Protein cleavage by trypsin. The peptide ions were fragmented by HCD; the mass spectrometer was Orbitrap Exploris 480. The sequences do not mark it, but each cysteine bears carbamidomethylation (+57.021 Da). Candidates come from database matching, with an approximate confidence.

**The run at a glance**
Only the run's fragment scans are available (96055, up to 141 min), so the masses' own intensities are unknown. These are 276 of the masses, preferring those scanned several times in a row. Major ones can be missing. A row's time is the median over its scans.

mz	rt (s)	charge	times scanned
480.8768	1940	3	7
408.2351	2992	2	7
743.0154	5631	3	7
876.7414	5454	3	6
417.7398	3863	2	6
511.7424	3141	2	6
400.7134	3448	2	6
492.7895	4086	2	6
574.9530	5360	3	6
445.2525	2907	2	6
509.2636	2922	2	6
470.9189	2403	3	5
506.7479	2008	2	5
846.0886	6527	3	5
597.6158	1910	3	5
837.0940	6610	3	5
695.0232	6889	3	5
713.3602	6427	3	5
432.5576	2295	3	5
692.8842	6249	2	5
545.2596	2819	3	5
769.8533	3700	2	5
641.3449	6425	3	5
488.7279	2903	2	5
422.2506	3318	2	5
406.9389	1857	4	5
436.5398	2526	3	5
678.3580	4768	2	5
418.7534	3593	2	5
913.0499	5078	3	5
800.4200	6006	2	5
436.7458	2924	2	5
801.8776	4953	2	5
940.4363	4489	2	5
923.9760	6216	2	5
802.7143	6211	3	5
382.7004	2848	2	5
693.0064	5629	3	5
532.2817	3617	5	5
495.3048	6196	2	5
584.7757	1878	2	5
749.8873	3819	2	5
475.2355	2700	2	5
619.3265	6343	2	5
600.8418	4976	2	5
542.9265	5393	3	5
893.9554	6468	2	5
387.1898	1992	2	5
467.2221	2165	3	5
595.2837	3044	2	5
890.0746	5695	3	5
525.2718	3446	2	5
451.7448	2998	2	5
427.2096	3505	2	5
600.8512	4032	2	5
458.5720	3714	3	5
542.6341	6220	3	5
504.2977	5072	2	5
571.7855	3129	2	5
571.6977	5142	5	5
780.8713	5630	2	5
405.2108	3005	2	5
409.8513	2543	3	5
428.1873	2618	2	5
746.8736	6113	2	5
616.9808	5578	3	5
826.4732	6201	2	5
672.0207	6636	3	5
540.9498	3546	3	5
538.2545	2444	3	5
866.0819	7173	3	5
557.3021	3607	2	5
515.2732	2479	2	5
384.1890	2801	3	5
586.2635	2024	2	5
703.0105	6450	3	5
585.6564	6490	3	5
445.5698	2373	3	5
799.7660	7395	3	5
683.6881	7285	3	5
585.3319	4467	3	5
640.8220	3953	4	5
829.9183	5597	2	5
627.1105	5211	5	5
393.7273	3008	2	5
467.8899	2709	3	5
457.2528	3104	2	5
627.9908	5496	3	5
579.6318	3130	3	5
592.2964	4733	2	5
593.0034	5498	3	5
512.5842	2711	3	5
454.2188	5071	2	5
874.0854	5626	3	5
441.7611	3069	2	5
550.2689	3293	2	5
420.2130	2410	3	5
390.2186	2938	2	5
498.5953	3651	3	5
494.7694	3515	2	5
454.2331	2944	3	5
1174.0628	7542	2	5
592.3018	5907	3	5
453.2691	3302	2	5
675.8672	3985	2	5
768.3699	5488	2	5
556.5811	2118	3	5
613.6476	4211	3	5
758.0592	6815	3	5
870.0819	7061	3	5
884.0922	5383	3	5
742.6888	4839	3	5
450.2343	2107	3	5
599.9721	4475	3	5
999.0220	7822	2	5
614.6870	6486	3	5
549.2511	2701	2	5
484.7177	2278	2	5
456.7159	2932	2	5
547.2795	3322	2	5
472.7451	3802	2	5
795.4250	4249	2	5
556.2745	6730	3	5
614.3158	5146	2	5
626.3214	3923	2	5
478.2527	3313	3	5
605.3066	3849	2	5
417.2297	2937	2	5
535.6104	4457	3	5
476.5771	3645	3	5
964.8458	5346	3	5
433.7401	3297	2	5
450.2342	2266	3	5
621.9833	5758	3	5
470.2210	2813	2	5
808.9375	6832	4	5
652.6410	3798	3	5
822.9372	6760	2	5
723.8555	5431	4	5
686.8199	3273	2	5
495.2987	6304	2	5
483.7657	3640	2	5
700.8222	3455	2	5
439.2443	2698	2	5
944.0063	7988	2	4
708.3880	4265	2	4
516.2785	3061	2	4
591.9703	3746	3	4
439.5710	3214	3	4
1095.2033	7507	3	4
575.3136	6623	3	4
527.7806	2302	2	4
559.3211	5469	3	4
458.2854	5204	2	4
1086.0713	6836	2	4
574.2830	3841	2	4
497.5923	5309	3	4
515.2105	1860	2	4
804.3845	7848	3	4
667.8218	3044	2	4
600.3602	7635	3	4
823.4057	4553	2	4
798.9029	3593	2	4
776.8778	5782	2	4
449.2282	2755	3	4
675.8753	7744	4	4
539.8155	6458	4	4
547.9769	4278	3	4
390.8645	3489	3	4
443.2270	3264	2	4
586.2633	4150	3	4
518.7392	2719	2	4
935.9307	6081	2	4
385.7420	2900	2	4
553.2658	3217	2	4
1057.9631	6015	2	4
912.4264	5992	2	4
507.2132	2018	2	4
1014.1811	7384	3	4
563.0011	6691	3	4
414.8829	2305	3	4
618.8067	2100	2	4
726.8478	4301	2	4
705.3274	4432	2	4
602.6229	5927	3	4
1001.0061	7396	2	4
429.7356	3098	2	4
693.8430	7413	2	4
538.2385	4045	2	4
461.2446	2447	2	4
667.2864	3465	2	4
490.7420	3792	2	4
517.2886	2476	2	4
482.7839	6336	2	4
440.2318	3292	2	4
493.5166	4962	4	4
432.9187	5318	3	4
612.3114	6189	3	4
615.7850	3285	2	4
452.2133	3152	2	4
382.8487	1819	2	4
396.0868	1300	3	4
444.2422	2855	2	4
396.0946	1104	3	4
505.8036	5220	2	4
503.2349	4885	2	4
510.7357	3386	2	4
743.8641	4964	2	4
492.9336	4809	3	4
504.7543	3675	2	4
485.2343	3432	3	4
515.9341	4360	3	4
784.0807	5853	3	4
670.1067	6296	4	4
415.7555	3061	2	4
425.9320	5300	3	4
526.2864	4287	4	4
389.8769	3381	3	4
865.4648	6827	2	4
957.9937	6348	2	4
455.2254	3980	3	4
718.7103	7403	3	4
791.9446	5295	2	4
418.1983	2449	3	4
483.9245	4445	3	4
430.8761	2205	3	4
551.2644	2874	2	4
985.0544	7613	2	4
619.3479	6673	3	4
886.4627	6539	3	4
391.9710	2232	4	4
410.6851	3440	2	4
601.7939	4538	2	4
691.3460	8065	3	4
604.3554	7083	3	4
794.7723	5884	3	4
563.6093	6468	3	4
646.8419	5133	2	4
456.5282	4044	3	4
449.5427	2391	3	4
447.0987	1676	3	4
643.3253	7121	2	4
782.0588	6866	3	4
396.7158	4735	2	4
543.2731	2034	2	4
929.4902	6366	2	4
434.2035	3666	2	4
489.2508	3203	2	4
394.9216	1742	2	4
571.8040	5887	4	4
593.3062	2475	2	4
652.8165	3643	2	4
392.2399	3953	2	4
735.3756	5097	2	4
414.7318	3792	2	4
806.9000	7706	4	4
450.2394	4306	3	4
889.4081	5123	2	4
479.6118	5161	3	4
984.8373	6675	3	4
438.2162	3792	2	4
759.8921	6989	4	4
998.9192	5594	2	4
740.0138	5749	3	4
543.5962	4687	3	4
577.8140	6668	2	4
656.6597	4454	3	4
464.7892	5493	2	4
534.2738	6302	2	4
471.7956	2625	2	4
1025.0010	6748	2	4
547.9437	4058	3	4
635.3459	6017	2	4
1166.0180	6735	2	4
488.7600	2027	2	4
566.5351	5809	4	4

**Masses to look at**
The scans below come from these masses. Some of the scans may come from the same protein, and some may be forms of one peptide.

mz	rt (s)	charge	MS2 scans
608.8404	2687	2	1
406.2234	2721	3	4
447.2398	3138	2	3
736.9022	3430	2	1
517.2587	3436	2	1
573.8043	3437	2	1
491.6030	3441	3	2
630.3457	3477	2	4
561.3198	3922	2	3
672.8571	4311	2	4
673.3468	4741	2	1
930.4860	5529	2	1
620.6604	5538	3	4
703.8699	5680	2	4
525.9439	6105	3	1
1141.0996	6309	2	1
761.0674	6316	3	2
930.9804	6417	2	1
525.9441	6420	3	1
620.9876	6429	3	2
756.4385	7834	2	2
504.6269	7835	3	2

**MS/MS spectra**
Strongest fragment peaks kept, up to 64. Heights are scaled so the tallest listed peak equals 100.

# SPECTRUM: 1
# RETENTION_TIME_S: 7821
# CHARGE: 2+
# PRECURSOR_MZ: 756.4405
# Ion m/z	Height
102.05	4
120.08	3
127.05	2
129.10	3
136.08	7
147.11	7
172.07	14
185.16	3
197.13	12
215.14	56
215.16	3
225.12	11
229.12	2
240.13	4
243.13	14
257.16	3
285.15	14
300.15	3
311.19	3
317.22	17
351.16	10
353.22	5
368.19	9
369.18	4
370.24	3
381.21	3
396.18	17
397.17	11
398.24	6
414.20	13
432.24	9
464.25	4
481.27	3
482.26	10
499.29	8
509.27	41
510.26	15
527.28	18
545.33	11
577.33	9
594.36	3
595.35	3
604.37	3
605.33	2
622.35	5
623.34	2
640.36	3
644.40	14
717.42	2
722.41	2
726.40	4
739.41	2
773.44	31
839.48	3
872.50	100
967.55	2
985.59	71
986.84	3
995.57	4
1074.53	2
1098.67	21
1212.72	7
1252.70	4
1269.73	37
Proposed sequence: EIGNLIVEVLDGLK
Estimated confidence: secure
Assignments: y1 (147.11), y3 (317.22), y4 (432.24), y5 (545.33), y6 (644.40), y7 (773.44), y8 (872.50), y9 (985.59), y10 (1098.67), y11 (1212.72), y12 (1269.73), b2 (243.13), b3 (300.15), b4 (414.20), b5 (527.28), b6 (640.36), y1-H2O (129.10), b2-H2O (225.12), b4-H2O (396.18), b4-NH3 (397.17), b5-H2O (509.27), b5-NH3 (510.26), b6-H2O (622.35), b6-NH3 (623.34), b7-NH3 (722.41), a1 (102.05), a2 (215.14), a5 (499.29), internal GN (172.07), internal VE (229.12), internal IGN (285.15), internal IGNL (398.24)

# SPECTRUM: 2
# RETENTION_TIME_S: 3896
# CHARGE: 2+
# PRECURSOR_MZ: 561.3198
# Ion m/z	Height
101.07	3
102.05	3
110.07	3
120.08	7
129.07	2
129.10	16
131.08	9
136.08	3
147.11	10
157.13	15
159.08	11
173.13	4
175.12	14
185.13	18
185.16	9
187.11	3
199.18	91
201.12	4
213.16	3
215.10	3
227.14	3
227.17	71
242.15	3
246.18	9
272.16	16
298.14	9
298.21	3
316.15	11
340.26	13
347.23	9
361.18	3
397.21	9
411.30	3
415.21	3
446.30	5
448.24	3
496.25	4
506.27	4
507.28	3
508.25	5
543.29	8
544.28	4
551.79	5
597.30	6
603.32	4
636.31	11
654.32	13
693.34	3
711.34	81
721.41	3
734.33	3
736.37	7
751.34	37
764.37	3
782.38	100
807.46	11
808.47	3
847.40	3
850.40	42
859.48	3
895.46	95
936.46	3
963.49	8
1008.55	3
Proposed sequence: LIIAGGTAYSR
Estimated confidence: secure
Assignments: y1 (175.12), y4 (496.25), y5 (597.30), y6 (654.32), y7 (711.34), y8 (782.38), y9 (895.46), y9²⁺ (448.24), y10 (1008.55), b2 (227.17), b3 (340.26), b4 (411.30), y6-H2O (636.31), y7-H2O (693.34), y8-H2O (764.37), a2 (199.18), internal AG-CO (101.07), internal AG (129.07), internal IA-CO (157.13), internal IA (185.13), internal IAG (242.15), Y immonium (136.08)
Probable second peptide in the scan: SAIVDQFGER (2+, m/z 561.28): b2 (159.08), b3 (272.16), y3 (361.18), y4 (508.25), y6 (751.34), y7 (850.40), y8 (963.49)

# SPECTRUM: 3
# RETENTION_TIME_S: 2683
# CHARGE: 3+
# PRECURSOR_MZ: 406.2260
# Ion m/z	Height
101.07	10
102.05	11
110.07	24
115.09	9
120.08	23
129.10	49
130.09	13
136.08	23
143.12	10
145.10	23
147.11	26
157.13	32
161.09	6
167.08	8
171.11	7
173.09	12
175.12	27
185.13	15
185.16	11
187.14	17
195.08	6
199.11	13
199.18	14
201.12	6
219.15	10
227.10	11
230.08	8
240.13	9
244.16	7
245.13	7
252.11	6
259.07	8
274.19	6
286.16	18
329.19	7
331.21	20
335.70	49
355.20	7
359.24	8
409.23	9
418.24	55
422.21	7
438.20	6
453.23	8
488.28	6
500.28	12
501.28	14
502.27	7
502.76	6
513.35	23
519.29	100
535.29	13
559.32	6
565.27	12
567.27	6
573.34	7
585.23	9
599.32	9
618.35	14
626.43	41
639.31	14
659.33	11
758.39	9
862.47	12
Proposed sequence: PEKPFVTSGVR
Estimated confidence: secure
Assignments: y1 (175.12), y2 (274.19), y3 (331.21), y4 (418.24), y5 (519.29), y6 (618.35), y8 (862.47), b2 (227.10), b3 (355.20), b5 (599.32), y5-H2O (501.28), y5-NH3 (502.27), a2 (199.11), E immonium (102.05), F immonium (120.08)

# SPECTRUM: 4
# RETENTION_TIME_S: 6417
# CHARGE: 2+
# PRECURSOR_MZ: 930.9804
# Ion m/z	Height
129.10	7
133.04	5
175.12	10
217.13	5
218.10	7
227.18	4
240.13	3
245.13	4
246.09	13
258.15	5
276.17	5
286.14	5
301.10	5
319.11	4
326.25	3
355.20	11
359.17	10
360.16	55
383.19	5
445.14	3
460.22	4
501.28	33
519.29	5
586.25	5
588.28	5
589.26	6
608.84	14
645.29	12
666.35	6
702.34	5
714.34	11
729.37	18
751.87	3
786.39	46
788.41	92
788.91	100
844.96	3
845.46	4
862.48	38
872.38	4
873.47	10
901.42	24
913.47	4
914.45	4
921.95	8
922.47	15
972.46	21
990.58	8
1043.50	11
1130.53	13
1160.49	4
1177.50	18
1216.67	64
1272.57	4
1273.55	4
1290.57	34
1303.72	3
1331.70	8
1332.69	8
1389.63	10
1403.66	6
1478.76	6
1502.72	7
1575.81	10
Relative to scan 3, the neutral mass is about 644.29 Da heavier. The peaks in common include scan 3's y1, y5 and y8.
Proposed sequence: N(deam)GIPFDPEKPFVTSGVR
Estimated confidence: secure
Assignments: y1 (175.12), y5 (519.29), y8 (862.48), y9 (990.58), y11 (1216.67), y11²⁺ (608.84), y12 (1331.70), y12²⁺ (666.35), y13 (1478.76), y14 (1575.81), y14²⁺ (788.41), y15²⁺ (844.96), y16²⁺ (873.47), b3 (286.14), b4 (383.19), b6 (645.29), y5-H2O (501.28), y8-NH3 (845.46), a3 (258.15), a4 (355.20), parent-NH3²⁺ (922.47), internal PFD (360.16), internal PFDPE (586.25), internal PFDPEK (714.34), y14²⁺+i (788.91)

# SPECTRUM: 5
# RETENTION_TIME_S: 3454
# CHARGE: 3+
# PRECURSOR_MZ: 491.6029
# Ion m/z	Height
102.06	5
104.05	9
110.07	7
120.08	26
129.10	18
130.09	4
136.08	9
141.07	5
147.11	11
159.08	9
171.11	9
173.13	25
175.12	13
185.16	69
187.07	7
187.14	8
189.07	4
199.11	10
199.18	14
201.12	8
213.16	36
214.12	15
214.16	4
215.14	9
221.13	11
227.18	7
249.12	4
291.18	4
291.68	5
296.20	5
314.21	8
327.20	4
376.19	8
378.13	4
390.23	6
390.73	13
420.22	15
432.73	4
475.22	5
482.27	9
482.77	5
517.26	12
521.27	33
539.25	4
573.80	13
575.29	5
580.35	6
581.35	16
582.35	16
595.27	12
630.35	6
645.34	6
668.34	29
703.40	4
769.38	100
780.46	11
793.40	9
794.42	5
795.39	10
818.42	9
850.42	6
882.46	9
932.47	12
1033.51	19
Proposed sequence: GGVILTNDEDLAKK
Estimated confidence: probable
Assignments: y1 (147.11), y6 (703.40), y7 (818.42), y8 (932.47), y9 (1033.51), y9²⁺ (517.26), y10²⁺ (573.80), y11²⁺ (630.35), b3 (214.12), b4 (327.20), y1-H2O (129.10), y1-NH3 (130.09), E immonium (102.06)

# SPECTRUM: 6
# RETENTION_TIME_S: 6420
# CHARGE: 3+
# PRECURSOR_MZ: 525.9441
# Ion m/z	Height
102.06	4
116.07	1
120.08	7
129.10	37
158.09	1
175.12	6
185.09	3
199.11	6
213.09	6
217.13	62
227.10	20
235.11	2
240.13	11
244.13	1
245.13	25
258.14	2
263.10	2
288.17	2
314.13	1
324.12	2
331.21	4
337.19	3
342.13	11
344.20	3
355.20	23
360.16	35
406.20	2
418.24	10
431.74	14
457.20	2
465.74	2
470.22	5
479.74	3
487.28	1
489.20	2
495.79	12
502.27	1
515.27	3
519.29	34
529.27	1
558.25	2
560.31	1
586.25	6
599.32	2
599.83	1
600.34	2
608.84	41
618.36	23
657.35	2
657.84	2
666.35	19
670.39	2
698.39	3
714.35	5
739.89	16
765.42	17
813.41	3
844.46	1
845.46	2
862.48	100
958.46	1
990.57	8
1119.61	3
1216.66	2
Against scan 3, the neutral mass is about 359.15 Da heavier. The peaks in common include that scan's y1, y3, y4, y5, y6 and y8. Moved by the same mass: that scan's b2 to 586.25 (b5 here), b3 to 714.35 (b6 here), b5 to 958.46 (b8 here).
Proposed sequence: PFDPEKPFVTSGVR
Estimated confidence: secure
Assignments: y1 (175.12), y3 (331.21), y4 (418.24), y5 (519.29), y6 (618.36), y7 (765.42), y8 (862.48), y8²⁺ (431.74), y9 (990.57), y9²⁺ (495.79), y10 (1119.61), y10²⁺ (560.31), y11 (1216.66), y11²⁺ (608.84), y12²⁺ (666.35), y13²⁺ (739.89), b2 (245.13), b3 (360.16), b5 (586.25), b6 (714.35), b7²⁺ (406.20), b8 (958.46), b8²⁺ (479.74), b9²⁺ (529.27), y1-NH3 (158.09), y5-NH3 (502.27), y8-H2O (844.46), y9-NH3²⁺ (487.28), y11-H2O²⁺ (599.83), y12-H2O²⁺ (657.35), y12-NH3²⁺ (657.84), a2 (217.13), a5 (558.25), internal DP-CO (185.09), internal PE-CO (199.11), internal DP (213.09), internal PE (227.10), internal FD-CO (235.11), internal EK-H2O (240.13), internal SGV (244.13), internal EK (258.14), internal FD (263.10), internal DPE-H2O (324.12), internal PEK-H2O (337.19), internal DPE (342.13), internal PFV (344.20), internal PEK (355.20), internal DPEK (470.22), internal FDPE (489.20), internal PEKPF (599.32), internal PEKPFV (698.39), E immonium (102.06), F immonium (120.08), y8-H2O+i (845.46)

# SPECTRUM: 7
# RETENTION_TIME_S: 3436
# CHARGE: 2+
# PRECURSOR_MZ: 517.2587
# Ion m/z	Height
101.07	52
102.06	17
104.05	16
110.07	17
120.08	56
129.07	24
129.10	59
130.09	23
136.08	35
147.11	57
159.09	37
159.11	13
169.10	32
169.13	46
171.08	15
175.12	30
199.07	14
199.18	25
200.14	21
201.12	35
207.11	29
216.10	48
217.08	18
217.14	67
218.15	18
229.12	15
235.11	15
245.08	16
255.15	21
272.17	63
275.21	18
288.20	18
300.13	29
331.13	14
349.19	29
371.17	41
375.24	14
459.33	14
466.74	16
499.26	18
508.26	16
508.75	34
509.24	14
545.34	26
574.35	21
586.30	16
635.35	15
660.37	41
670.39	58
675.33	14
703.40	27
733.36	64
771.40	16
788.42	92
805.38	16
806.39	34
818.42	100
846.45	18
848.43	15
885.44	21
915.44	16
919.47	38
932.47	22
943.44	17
Compared with scan 5, this peptide measures about 439.28 Da lighter. Shared peaks include that scan's y1, y6, y7 and y8.
Proposed sequence: TNDEDLAKK
Estimated confidence: secure
Assignments: y1 (147.11), y2 (275.21), y4 (459.33), y5 (574.35), y6 (703.40), y7 (818.42), y8 (932.47), y8²⁺ (466.74), b2 (216.10), b3 (331.13), y1-H2O (129.10), y1-NH3 (130.09), y8-NH3 (915.44), b2-NH3 (199.07), parent-H2O²⁺ (508.26), parent-NH3²⁺ (508.75), E immonium (102.06)

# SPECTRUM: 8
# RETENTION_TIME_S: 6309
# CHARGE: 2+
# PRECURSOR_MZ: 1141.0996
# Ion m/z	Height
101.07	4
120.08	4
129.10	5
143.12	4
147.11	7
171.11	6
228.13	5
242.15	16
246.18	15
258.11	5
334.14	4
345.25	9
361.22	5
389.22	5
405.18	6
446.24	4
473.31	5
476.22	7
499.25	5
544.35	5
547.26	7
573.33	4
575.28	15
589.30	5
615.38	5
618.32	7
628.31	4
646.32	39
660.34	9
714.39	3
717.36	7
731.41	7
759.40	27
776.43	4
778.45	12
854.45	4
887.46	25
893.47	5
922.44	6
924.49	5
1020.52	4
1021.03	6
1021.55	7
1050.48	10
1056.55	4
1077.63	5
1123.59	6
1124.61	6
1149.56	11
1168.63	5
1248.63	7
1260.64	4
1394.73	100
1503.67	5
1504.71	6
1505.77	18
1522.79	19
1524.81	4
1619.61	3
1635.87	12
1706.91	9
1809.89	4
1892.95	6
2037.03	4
Proposed sequence: AVAFGEALQPEFKDYAAQVVK
Estimated confidence: secure
Assignments: y1 (147.11), y2 (246.18), y3 (345.25), y4 (473.31), y5 (544.35), y6 (615.38), y7 (778.45), y8 (893.47), y9 (1021.55), y10 (1168.63), y12 (1394.73), y13 (1522.79), y14 (1635.87), y15 (1706.91), y17 (1892.95), y18²⁺ (1020.52), b2 (171.11), b3 (242.15), b4 (389.22), b5 (446.24), b6 (575.28), b7 (646.32), b8 (759.40), b9 (887.46), b12 (1260.64), y1-H2O (129.10), y13-NH3 (1505.77), b7-H2O (628.31), a2 (143.12), a4 (361.22), a7 (618.32), a8 (731.41), internal QV (228.13), internal GEA (258.11), internal FGE (334.14), internal AFGE (405.18), Q immonium (101.07), F immonium (120.08), y18²⁺+i (1021.03)

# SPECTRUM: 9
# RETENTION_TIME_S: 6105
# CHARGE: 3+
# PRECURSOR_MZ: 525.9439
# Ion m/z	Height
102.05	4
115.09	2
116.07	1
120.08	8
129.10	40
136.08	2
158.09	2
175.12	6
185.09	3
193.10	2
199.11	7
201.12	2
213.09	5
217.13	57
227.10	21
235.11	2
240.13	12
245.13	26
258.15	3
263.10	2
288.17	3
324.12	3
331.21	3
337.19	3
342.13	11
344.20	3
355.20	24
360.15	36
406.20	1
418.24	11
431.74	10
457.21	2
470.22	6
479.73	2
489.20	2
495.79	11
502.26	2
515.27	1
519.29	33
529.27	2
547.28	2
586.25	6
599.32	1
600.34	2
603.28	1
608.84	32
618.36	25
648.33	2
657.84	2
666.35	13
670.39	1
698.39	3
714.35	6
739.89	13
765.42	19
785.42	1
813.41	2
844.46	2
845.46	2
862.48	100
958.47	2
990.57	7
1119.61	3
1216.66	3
Same precursor as scan 6, but 5 min earlier. Shared peaks include that scan's y8²⁺, y9, y9²⁺, y10, y11, y11²⁺, y12²⁺ and y13²⁺.
Proposed sequence: PFDPEKPFVTSGVR
Estimated confidence: secure
Assignments: y1 (175.12), y3 (331.21), y4 (418.24), y5 (519.29), y6 (618.36), y7 (765.42), y8 (862.48), y8²⁺ (431.74), y9 (990.57), y9²⁺ (495.79), y10 (1119.61), y11 (1216.66), y11²⁺ (608.84), y12²⁺ (666.35), y13²⁺ (739.89), b2 (245.13), b3 (360.15), b4 (457.21), b5 (586.25), b6 (714.35), b7²⁺ (406.20), b8 (958.47), b8²⁺ (479.73), b9²⁺ (529.27), y1-NH3 (158.09), y5-NH3 (502.26), y8-H2O (844.46), y8-NH3 (845.46), y12-NH3²⁺ (657.84), a2 (217.13), internal DP-CO (185.09), internal PE-CO (199.11), internal VT (201.12), internal DP (213.09), internal PE (227.10), internal FD-CO (235.11), internal EK-H2O (240.13), internal EK (258.15), internal FD (263.10), internal DPE-H2O (324.12), internal PEK-H2O (337.19), internal DPE (342.13), internal PFV (344.20), internal PEK (355.20), internal DPEK (470.22), internal FDPE (489.20), internal PEKPF (599.32), internal PEKPFV (698.39), E immonium (102.05), F immonium (120.08)

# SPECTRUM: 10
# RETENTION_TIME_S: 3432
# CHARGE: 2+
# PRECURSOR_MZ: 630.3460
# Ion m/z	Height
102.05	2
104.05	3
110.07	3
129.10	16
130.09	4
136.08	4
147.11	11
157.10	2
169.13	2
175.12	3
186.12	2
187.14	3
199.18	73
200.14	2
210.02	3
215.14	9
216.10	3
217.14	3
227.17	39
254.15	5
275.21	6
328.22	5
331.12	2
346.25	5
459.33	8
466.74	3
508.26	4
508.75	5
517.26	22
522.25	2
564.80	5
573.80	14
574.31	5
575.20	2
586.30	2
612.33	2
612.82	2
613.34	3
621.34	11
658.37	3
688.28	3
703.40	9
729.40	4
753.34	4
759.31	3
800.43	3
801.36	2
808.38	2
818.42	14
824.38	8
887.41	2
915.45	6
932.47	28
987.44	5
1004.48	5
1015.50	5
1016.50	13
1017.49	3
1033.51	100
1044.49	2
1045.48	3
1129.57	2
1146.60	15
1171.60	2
Relative to scan 5, the neutral mass is about 213.11 Da lighter. The peaks in common include scan 5's y1, y6, y7, y8, y9, y9²⁺ and y10²⁺.
Proposed sequence: ILTNDEDLAKK
Estimated confidence: secure
Assignments: y1 (147.11), y2 (275.21), y3 (346.25), y4 (459.33), y6 (703.40), y7 (818.42), y8 (932.47), y8²⁺ (466.74), y9 (1033.51), y9²⁺ (517.26), y10 (1146.60), y10²⁺ (573.80), b2 (227.17), b3 (328.22), b7 (801.36), y1-H2O (129.10), y1-NH3 (130.09), y9-H2O (1015.50), y9-H2O²⁺ (508.26), y9-NH3²⁺ (508.75), y10-NH3 (1129.57), y10-H2O²⁺ (564.80), a2 (199.18), parent-H2O²⁺ (621.34), internal LT-CO (187.14), internal AK (200.14), internal LT (215.14), internal TN (216.10), internal TND (331.12), E immonium (102.05)

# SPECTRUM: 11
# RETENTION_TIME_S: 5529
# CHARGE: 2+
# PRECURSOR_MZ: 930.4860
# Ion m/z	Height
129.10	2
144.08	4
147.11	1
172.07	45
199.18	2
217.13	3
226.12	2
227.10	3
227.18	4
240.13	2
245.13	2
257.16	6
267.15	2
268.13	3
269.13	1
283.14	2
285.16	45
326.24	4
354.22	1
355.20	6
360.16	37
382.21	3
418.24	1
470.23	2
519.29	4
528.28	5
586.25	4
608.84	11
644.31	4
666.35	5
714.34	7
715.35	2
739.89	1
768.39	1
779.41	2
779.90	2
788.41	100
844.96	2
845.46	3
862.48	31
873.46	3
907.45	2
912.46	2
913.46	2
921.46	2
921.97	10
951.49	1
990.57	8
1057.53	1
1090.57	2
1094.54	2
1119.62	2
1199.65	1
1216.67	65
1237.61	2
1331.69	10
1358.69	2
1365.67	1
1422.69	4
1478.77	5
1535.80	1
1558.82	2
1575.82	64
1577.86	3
Relative to scan 4, this peptide measures about 0.99 Da lighter. The peaks in common include that scan's y11²⁺, y12, y12²⁺, y13, y14, y14²⁺, y15²⁺ and y16²⁺. Shifted by that mass: that scan's b3 to 285.16, b4 to 382.21, b6 to 644.31.
Proposed sequence: NGIPFDPEKPFVTSGVR
Estimated confidence: secure
Assignments: y4 (418.24), y5 (519.29), y8 (862.48), y9 (990.57), y10 (1119.62), y11 (1216.67), y11²⁺ (608.84), y12 (1331.69), y12²⁺ (666.35), y13 (1478.77), y13²⁺ (739.89), y14 (1575.82), y14²⁺ (788.41), y15²⁺ (844.96), y16²⁺ (873.46), b2 (172.07), b3 (285.16), b4 (382.21), b6 (644.31), y8-NH3 (845.46), y11-NH3 (1199.65), y14-H2O²⁺ (779.41), y14-NH3²⁺ (779.90), b3-H2O (267.15), b3-NH3 (268.13), a2 (144.08), a3 (257.16), parent-NH3²⁺ (921.97), internal PF-CO (217.13), internal PE (227.10), internal PF (245.13), internal PEK (355.20), internal PFD (360.16), internal DPEK (470.23), internal PFDPE (586.25)

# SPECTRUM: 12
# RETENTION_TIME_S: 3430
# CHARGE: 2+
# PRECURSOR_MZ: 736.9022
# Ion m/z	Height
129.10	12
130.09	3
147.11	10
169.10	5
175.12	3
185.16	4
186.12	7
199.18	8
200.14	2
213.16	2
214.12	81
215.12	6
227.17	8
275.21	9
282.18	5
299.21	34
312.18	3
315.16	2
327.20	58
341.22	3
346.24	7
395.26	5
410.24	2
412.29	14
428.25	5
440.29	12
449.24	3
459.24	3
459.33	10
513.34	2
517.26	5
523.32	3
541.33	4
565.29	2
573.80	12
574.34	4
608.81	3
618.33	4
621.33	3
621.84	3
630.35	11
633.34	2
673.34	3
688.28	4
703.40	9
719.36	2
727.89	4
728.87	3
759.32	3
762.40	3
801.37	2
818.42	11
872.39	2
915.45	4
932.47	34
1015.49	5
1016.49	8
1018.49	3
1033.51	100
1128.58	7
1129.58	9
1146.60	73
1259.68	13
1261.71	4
The same neutral mass as scan 5, at another charge and at about the same time. Shared peaks include scan 5's y1, y6, y7, y8, y9, y9²⁺, y10²⁺ and y11²⁺.
Proposed sequence: GGVILTNDEDLAKK
Estimated confidence: secure
Assignments: y1 (147.11), y2 (275.21), y3 (346.24), y4 (459.33), y6 (703.40), y7 (818.42), y8 (932.47), y9 (1033.51), y9²⁺ (517.26), y10 (1146.60), y10²⁺ (573.80), y11 (1259.68), y11²⁺ (630.35), b3 (214.12), b4 (327.20), b5 (440.29), b6 (541.33), y1-H2O (129.10), y1-NH3 (130.09), y8-NH3 (915.45), y9-NH3 (1016.49), y10-H2O (1128.58), y10-NH3²⁺ (565.29), y11-H2O²⁺ (621.33), y11-NH3²⁺ (621.84), b6-H2O (523.32), a3 (186.12), a4 (299.21), a5 (412.29), a6 (513.34), parent-H2O²⁺ (727.89), internal VI-CO (185.16), internal IL-CO (199.18), internal AK (200.14), internal VI (213.16), internal IL (227.17), internal DLAK (428.25), y10-H2O+i (1129.58)

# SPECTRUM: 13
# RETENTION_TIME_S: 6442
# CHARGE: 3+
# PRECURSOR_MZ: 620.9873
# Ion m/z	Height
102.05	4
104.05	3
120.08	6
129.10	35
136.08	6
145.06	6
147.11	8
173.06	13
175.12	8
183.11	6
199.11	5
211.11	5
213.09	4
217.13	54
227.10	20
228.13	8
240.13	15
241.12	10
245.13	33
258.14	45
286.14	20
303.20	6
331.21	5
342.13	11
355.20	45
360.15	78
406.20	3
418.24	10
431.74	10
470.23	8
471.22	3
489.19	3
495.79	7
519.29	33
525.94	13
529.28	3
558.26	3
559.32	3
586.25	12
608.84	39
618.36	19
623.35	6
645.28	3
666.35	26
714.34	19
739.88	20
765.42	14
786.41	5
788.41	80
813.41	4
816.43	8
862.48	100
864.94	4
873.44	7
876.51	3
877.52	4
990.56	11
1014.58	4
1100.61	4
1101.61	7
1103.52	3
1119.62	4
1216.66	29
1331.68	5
Same neutral mass as scan 4, in a different charge state and at about the same time. The peaks in common include scan 4's y5, y8, y9, y11, y11²⁺, y12, y12²⁺ and y14²⁺.
Proposed sequence: N(deam)GIPFDPEKPFVTSGVR
Estimated confidence: probable
Assignments: y1 (175.12), y3 (331.21), y4 (418.24), y5 (519.29), y6 (618.36), y7 (765.42), y8 (862.48), y8²⁺ (431.74), y9 (990.56), y9²⁺ (495.79), y10 (1119.62), y11 (1216.66), y11²⁺ (608.84), y12 (1331.68), y12²⁺ (666.35), y13²⁺ (739.88), y14²⁺ (788.41), y14³⁺ (525.94), b2 (173.06), b3 (286.14), b6 (645.28), y10-H2O (1101.61), y16-NH3²⁺ (864.94), a2 (145.06), a3 (258.14), internal PE-CO (199.11), internal DP (213.09), internal PF-CO (217.13), internal PE (227.10), internal PF (245.13), internal DPE (342.13), internal PEK (355.20), internal PFD (360.15), internal DPEK (470.23), internal FDPE (489.19), internal PFDPE (586.25), internal PFDPEK (714.34), E immonium (102.05), F immonium (120.08)

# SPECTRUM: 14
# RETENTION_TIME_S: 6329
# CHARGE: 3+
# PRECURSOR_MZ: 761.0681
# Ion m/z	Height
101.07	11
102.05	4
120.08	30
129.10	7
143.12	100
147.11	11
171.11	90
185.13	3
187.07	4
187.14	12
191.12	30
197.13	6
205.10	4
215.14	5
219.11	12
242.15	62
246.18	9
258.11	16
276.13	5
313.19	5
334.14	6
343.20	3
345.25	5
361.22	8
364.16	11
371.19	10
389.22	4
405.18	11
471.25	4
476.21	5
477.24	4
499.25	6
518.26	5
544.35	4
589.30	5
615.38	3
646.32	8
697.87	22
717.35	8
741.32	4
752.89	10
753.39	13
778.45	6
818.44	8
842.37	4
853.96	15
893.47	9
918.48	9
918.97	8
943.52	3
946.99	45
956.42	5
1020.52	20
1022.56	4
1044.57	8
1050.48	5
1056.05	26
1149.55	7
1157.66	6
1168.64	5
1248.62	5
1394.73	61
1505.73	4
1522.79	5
The same neutral mass as scan 8, in a different charge state and at about the same time. The peaks in common include scan 8's y5, y6, y7, y8, y10, y12, y13 and y18²⁺.
Proposed sequence: AVAFGEALQPEFKDYAAQVVK
Estimated confidence: secure
Assignments: y1 (147.11), y2 (246.18), y3 (345.25), y5 (544.35), y6 (615.38), y7 (778.45), y8 (893.47), y10 (1168.64), y12 (1394.73), y12²⁺ (697.87), y13 (1522.79), y14²⁺ (818.44), y15²⁺ (853.96), y16²⁺ (918.48), y17²⁺ (946.99), y18²⁺ (1020.52), y19²⁺ (1056.05), b2 (171.11), b3 (242.15), b4 (389.22), b7 (646.32), y1-H2O (129.10), y13-H2O²⁺ (752.89), y13-NH3²⁺ (753.39), a2 (143.12), a4 (361.22), internal AL (185.13), internal GE (187.07), internal AF-CO (191.12), internal FG (205.10), internal AF (219.11), internal GEA (258.11), internal AFG (276.13), internal ALQ (313.19), internal FGE (334.14), internal GEAL (371.19), internal AFGE (405.18), Q immonium (101.07), E immonium (102.05), F immonium (120.08)

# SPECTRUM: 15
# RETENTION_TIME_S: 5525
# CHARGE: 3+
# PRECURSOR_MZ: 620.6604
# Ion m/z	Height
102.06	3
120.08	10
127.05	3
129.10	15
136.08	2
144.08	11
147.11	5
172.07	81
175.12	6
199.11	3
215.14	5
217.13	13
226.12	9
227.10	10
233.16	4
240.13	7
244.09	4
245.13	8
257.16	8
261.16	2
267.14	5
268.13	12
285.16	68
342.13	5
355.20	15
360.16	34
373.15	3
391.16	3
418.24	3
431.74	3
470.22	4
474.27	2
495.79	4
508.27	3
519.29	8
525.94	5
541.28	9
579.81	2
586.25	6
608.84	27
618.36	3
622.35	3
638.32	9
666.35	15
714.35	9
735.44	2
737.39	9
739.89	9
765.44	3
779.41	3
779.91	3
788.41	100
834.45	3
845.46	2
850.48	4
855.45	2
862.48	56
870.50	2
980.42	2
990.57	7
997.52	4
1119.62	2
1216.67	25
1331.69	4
The same neutral mass as scan 11, in a different charge state and at about the same time. Shared peaks include scan 11's y9, y10, y11, y11²⁺, y12, y12²⁺, y13²⁺ and y14²⁺.
Proposed sequence: NGIPFDPEKPFVTSGVR
Estimated confidence: secure
Assignments: y1 (175.12), y4 (418.24), y5 (519.29), y8 (862.48), y8²⁺ (431.74), y9 (990.57), y9²⁺ (495.79), y10 (1119.62), y11 (1216.67), y11²⁺ (608.84), y12 (1331.69), y12²⁺ (666.35), y13²⁺ (739.89), y14²⁺ (788.41), y14³⁺ (525.94), b2 (172.07), b3 (285.16), y8-NH3 (845.46), y14-H2O²⁺ (779.41), b3-H2O (267.14), b3-NH3 (268.13), a2 (144.08), a3 (257.16), internal PE-CO (199.11), internal PF-CO (217.13), internal PE (227.10), internal PF (245.13), internal DPE (342.13), internal PEK (355.20), internal PFD (360.16), internal DPEK (470.22), internal PFDPE (586.25), internal PFDPEK (714.35), E immonium (102.06), F immonium (120.08), y14-H2O²⁺+i (779.91)

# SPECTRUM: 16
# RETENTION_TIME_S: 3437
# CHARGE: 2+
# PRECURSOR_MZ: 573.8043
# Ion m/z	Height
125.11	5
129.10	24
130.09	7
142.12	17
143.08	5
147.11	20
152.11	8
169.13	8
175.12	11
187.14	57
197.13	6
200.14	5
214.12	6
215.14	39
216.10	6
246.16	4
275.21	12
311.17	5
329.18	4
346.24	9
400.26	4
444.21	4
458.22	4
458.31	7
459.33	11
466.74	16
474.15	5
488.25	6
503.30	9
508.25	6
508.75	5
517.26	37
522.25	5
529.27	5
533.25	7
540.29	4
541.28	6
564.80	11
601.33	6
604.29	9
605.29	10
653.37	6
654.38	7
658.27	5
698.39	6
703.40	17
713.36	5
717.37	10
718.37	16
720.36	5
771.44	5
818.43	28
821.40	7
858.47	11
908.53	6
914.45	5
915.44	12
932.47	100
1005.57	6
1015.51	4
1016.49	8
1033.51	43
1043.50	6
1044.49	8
Against scan 10, this peptide measures about 113.08 Da lighter. The peaks in common include that scan's y3, y4, y6, y7, y8, y8²⁺, y9 and y9²⁺. Moved by the same mass: scan 10's b3 to 215.14 (b2 here).
Proposed sequence: LTNDEDLAKK
Estimated confidence: secure
Assignments: y1 (147.11), y2 (275.21), y3 (346.24), y4 (459.33), y6 (703.40), y7 (818.43), y8 (932.47), y8²⁺ (466.74), y9 (1033.51), y9²⁺ (517.26), b2 (215.14), b3 (329.18), b4 (444.21), y1-H2O (129.10), y1-NH3 (130.09), y8-H2O (914.45), y8-NH3 (915.44), y8-NH3²⁺ (458.22), y9-H2O (1015.51), y9-NH3 (1016.49), y9-H2O²⁺ (508.25), y9-NH3²⁺ (508.75), b2-H2O (197.13), b3-H2O (311.17), a2 (187.14), parent-H2O²⁺ (564.80), internal AK (200.14), internal TN (216.10), internal NDED (474.15)

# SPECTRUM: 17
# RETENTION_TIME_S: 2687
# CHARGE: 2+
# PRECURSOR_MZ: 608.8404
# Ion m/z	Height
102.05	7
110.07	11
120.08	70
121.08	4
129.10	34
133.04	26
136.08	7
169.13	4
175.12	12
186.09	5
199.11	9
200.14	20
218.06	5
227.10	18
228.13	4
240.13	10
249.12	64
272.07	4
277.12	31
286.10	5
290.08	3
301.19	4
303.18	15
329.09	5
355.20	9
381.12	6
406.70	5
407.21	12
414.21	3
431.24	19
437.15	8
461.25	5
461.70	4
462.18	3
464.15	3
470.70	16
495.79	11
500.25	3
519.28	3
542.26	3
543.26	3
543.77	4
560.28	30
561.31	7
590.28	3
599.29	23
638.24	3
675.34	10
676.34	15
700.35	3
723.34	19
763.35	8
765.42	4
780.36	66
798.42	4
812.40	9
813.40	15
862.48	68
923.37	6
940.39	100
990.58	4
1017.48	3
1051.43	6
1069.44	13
Same neutral mass as scan 3, in a different charge state and at about the same time. The peaks in common include scan 3's b2, b3, y1, y5 and y8.
Proposed sequence: PEKPFVTSGVR
Estimated confidence: secure
Assignments: y1 (175.12), y5 (519.28), y7 (765.42), y8 (862.48), y9 (990.58), y9²⁺ (495.79), b2 (227.10), b3 (355.20), a2 (199.11), E immonium (102.05), F immonium (120.08), F immonium+i (121.08)

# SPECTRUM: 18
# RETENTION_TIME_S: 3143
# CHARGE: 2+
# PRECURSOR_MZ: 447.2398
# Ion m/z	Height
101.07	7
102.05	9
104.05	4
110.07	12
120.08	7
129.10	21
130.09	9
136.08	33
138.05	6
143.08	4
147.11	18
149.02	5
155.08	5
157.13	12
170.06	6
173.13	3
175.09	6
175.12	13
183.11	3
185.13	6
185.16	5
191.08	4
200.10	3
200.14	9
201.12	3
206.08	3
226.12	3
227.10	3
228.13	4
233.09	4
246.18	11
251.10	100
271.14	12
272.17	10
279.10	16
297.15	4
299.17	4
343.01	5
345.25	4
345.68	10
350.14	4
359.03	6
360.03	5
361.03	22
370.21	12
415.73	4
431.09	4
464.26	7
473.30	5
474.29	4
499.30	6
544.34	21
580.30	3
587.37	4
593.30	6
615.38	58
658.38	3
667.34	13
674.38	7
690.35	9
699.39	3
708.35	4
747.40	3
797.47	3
Against scan 14, this peptide measures about 1387.72 Da lighter. Shared peaks include that scan's y1, y2, y5 and y6.
Proposed sequence: DYAAQVVK
Estimated confidence: secure
Assignments: y1 (147.11), y2 (246.18), y4 (473.30), y5 (544.34), y6 (615.38), b2 (279.10), b3 (350.14), y1-H2O (129.10), y1-NH3 (130.09), a2 (251.10), internal AA (143.08), internal AQ (200.10), internal QV-CO (200.14), internal QV (228.13), internal AAQ (271.14), internal AQV (299.17), internal AAQV (370.21), Q immonium (101.07), Y immonium (136.08)

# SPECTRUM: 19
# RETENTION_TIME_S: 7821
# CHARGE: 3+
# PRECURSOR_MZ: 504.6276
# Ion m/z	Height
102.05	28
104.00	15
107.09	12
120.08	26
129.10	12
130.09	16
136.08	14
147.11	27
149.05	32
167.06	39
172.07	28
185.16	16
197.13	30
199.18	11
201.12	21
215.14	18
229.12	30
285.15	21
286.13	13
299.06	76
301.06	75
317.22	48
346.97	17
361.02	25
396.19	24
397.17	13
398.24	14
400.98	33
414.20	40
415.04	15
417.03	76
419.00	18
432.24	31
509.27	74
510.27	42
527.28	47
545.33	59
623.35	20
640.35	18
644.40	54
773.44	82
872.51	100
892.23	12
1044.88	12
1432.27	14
Same neutral mass as scan 1, at another charge and at about the same time. Shared peaks include scan 1's b5, y1, y3, y4, y5, y6, y7 and y8.
Proposed sequence: EIGNLIVEVLDGLK
Estimated confidence: secure
Assignments: y1 (147.11), y3 (317.22), y4 (432.24), y5 (545.33), y6 (644.40), y7 (773.44), y8 (872.51), b4 (414.20), b5 (527.28), y1-H2O (129.10), y1-NH3 (130.09), b4-H2O (396.19), b4-NH3 (397.17), b5-H2O (509.27), a1 (102.05), a2 (215.14), internal GN (172.07), internal VE-CO (201.12), internal VE (229.12), internal IGN (285.15), internal IGNL (398.24)

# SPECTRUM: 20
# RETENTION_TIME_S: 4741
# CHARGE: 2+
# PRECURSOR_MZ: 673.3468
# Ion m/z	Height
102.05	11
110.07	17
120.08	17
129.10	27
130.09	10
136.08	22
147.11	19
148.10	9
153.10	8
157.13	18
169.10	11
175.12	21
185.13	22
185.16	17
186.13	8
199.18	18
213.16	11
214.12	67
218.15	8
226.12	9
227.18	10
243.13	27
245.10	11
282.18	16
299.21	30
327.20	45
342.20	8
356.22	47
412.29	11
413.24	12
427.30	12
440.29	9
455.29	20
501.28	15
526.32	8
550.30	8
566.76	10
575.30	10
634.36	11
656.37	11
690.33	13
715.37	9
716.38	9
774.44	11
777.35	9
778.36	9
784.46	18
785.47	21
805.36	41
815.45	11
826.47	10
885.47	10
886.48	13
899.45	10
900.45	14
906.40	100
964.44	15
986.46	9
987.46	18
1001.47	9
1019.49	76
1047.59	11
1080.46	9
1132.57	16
Against scan 5, this peptide measures about 127.11 Da lighter. Shared peaks include that scan's b3, b4 and y1. Shifted by that mass: that scan's y8 to 805.36 (y7 here), y9 to 906.40 (y8 here).
Proposed sequence: GGVILTN(deam)DEDLAK
Estimated confidence: secure
Assignments: y1 (147.11), y2 (218.15), y5 (575.30), y6 (690.33), y7 (805.36), y8 (906.40), y9 (1019.49), y10 (1132.57), b3 (214.12), b4 (327.20), b5 (440.29), b7 (656.37), y1-H2O (129.10), y1-NH3 (130.09), y9-H2O (1001.47), a3 (186.13), a4 (299.21), a5 (412.29), E immonium (102.05)

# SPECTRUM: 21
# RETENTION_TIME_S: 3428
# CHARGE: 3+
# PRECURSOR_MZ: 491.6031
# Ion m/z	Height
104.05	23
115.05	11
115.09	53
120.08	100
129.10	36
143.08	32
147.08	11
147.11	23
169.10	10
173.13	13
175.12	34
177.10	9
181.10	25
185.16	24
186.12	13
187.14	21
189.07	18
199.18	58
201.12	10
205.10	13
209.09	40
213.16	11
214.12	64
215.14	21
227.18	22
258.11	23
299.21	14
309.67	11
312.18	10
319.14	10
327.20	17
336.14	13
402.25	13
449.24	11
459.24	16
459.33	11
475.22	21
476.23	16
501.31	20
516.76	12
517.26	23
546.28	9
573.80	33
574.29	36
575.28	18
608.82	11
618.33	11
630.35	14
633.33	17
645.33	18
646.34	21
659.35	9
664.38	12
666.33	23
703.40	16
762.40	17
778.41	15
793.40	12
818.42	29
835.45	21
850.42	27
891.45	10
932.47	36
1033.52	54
The same precursor as scan 5 and at about the same time. Recurring here: that scan's y1, y6, y7, y8, y9, y9²⁺, y10²⁺ and y11²⁺.
Proposed sequence: GGVILTNDEDLAKK
Estimated confidence: secure
Assignments: y1 (147.11), y4 (459.33), y6 (703.40), y7 (818.42), y8 (932.47), y9 (1033.52), y9²⁺ (517.26), y10²⁺ (573.80), y11²⁺ (630.35), b2 (115.05), b3 (214.12), b4 (327.20), y1-H2O (129.10), a3 (186.12), a4 (299.21)
Probable second peptide in the scan: FGNYVQVR (2+, m/z 491.76): y1 (175.12), b2 (205.10), b3 (319.14), y3 (402.25), y4 (501.31), y5 (664.38), y6 (778.41), y7 (835.45)

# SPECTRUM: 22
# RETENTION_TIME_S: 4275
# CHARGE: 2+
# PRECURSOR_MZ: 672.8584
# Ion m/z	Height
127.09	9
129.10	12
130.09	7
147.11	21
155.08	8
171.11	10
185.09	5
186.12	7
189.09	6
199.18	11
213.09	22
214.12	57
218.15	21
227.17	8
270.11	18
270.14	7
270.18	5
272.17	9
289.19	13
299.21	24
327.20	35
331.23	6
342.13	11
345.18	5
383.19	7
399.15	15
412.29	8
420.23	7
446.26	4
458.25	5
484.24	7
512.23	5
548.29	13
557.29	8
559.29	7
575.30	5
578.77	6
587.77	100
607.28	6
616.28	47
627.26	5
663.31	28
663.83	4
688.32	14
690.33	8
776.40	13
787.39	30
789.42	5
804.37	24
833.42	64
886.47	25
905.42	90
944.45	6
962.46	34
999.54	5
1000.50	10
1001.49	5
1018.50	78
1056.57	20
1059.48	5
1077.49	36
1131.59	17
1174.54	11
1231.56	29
Against scan 20, this peptide measures about 0.98 Da lighter. Recurring here: scan 20's b3, b4, y1, y2, y5 and y6. Moved by the same mass: that scan's y7 to 804.37, y8 to 905.42, y9 to 1018.50, y10 to 1131.59.
Proposed sequence: GGVILTNDEDLAK
Estimated confidence: probable
Assignments: y1 (147.11), y2 (218.15), y3 (331.23), y4 (446.26), y5 (575.30), y6 (690.33), y7 (804.37), y8 (905.42), y9 (1018.50), y10 (1131.59), b3 (214.12), b4 (327.20), y1-H2O (129.10), y1-NH3 (130.09), y5-H2O (557.29), y9-H2O (1000.50), a3 (186.12), a4 (299.21), internal GVI (270.18)
Probable second peptide in the scan: IGPDEGLDQMAAK (2+, m/z 672.83): b2 (171.11), y3 (289.19), b4 (383.19), y4 (420.23), b5 (512.23), y5 (548.29), y6 (663.31), y7 (776.40), y8 (833.42), y9 (962.46), y10 (1077.49), y11 (1174.54), y12 (1231.56)

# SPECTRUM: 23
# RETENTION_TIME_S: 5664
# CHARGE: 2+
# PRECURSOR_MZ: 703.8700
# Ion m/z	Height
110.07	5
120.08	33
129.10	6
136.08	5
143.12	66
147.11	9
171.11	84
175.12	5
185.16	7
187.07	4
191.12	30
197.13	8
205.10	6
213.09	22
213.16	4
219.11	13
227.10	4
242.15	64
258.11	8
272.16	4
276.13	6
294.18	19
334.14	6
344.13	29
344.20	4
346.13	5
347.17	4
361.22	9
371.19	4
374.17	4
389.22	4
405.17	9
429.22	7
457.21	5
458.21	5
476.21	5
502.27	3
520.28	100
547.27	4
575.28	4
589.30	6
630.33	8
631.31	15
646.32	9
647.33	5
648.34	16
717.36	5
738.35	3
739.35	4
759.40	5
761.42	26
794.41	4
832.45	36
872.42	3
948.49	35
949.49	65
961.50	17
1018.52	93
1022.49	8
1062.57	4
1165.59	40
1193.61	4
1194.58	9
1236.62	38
Against scan 14, this peptide measures about 874.46 Da lighter. Shared peaks include that scan's b2, b3, b4, b7 and y1. Shifted by that mass: scan 14's y10 to 294.18 (y2 here), y12 to 520.28 (y4 here), y13 to 648.34 (y5 here).
Proposed sequence: AVAFGEALQPEFK
Estimated confidence: secure
Assignments: y1 (147.11), y2 (294.18), y4 (520.28), y5 (648.34), y6 (761.42), y7 (832.45), y8 (961.50), y9 (1018.52), y10 (1165.59), y11 (1236.62), b2 (171.11), b3 (242.15), b4 (389.22), b6 (575.28), b7 (646.32), b8 (759.40), y1-H2O (129.10), y4-H2O (502.27), y5-H2O (630.33), y5-NH3 (631.31), a2 (143.12), a4 (361.22), internal GE (187.07), internal AF-CO (191.12), internal FG (205.10), internal AF (219.11), internal PE (227.10), internal GEA (258.11), internal AFG (276.13), internal FGE (334.14), internal GEAL (371.19), internal PEF (374.17), internal AFGE (405.17), F immonium (120.08)

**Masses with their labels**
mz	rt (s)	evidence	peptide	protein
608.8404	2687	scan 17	PEKPFVTSGVR	glyA
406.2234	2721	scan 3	PEKPFVTSGVR	glyA
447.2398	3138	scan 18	DYAAQVVK	glyA
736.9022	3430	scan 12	GGVILTNDEDLAKK	glyA
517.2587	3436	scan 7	TNDEDLAKK	glyA
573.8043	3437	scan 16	LTNDEDLAKK	glyA
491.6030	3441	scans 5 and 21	GGVILTNDEDLAKK	glyA
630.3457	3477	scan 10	ILTNDEDLAKK	glyA
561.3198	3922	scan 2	LIIAGGTAYSR	glyA
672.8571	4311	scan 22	GGVILTNDEDLAK	glyA
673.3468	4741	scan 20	GGVILTN(deam)DEDLAK	glyA
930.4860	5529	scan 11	NGIPFDPEKPFVTSGVR	glyA
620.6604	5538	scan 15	NGIPFDPEKPFVTSGVR	glyA
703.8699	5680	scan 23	AVAFGEALQPEFK	glyA
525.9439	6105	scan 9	PFDPEKPFVTSGVR	glyA
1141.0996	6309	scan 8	AVAFGEALQPEFKDYAAQVVK	glyA
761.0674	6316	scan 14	AVAFGEALQPEFKDYAAQVVK	glyA
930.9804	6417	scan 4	N(deam)GIPFDPEKPFVTSGVR	glyA
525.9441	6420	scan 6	PFDPEKPFVTSGVR	glyA
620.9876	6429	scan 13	N(deam)GIPFDPEKPFVTSGVR	glyA
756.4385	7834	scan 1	EIGNLIVEVLDGLK	glyA
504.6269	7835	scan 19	EIGNLIVEVLDGLK	glyA

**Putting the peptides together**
- Scans 1, 2, 3, 4, 5, 6, 7, 8, 9, 10, 11, 12, 13, 14, 15, 16, 17, 18, 19, 20, 21, 22 and 23: 13 peptides of Serine hydroxymethyltransferase (glyA, Q1MIU5, Rhizobium johnstonii). These scans cover residues 176-186, 243-256, 278-298, 352-368 and 386-399 of its 432 residues.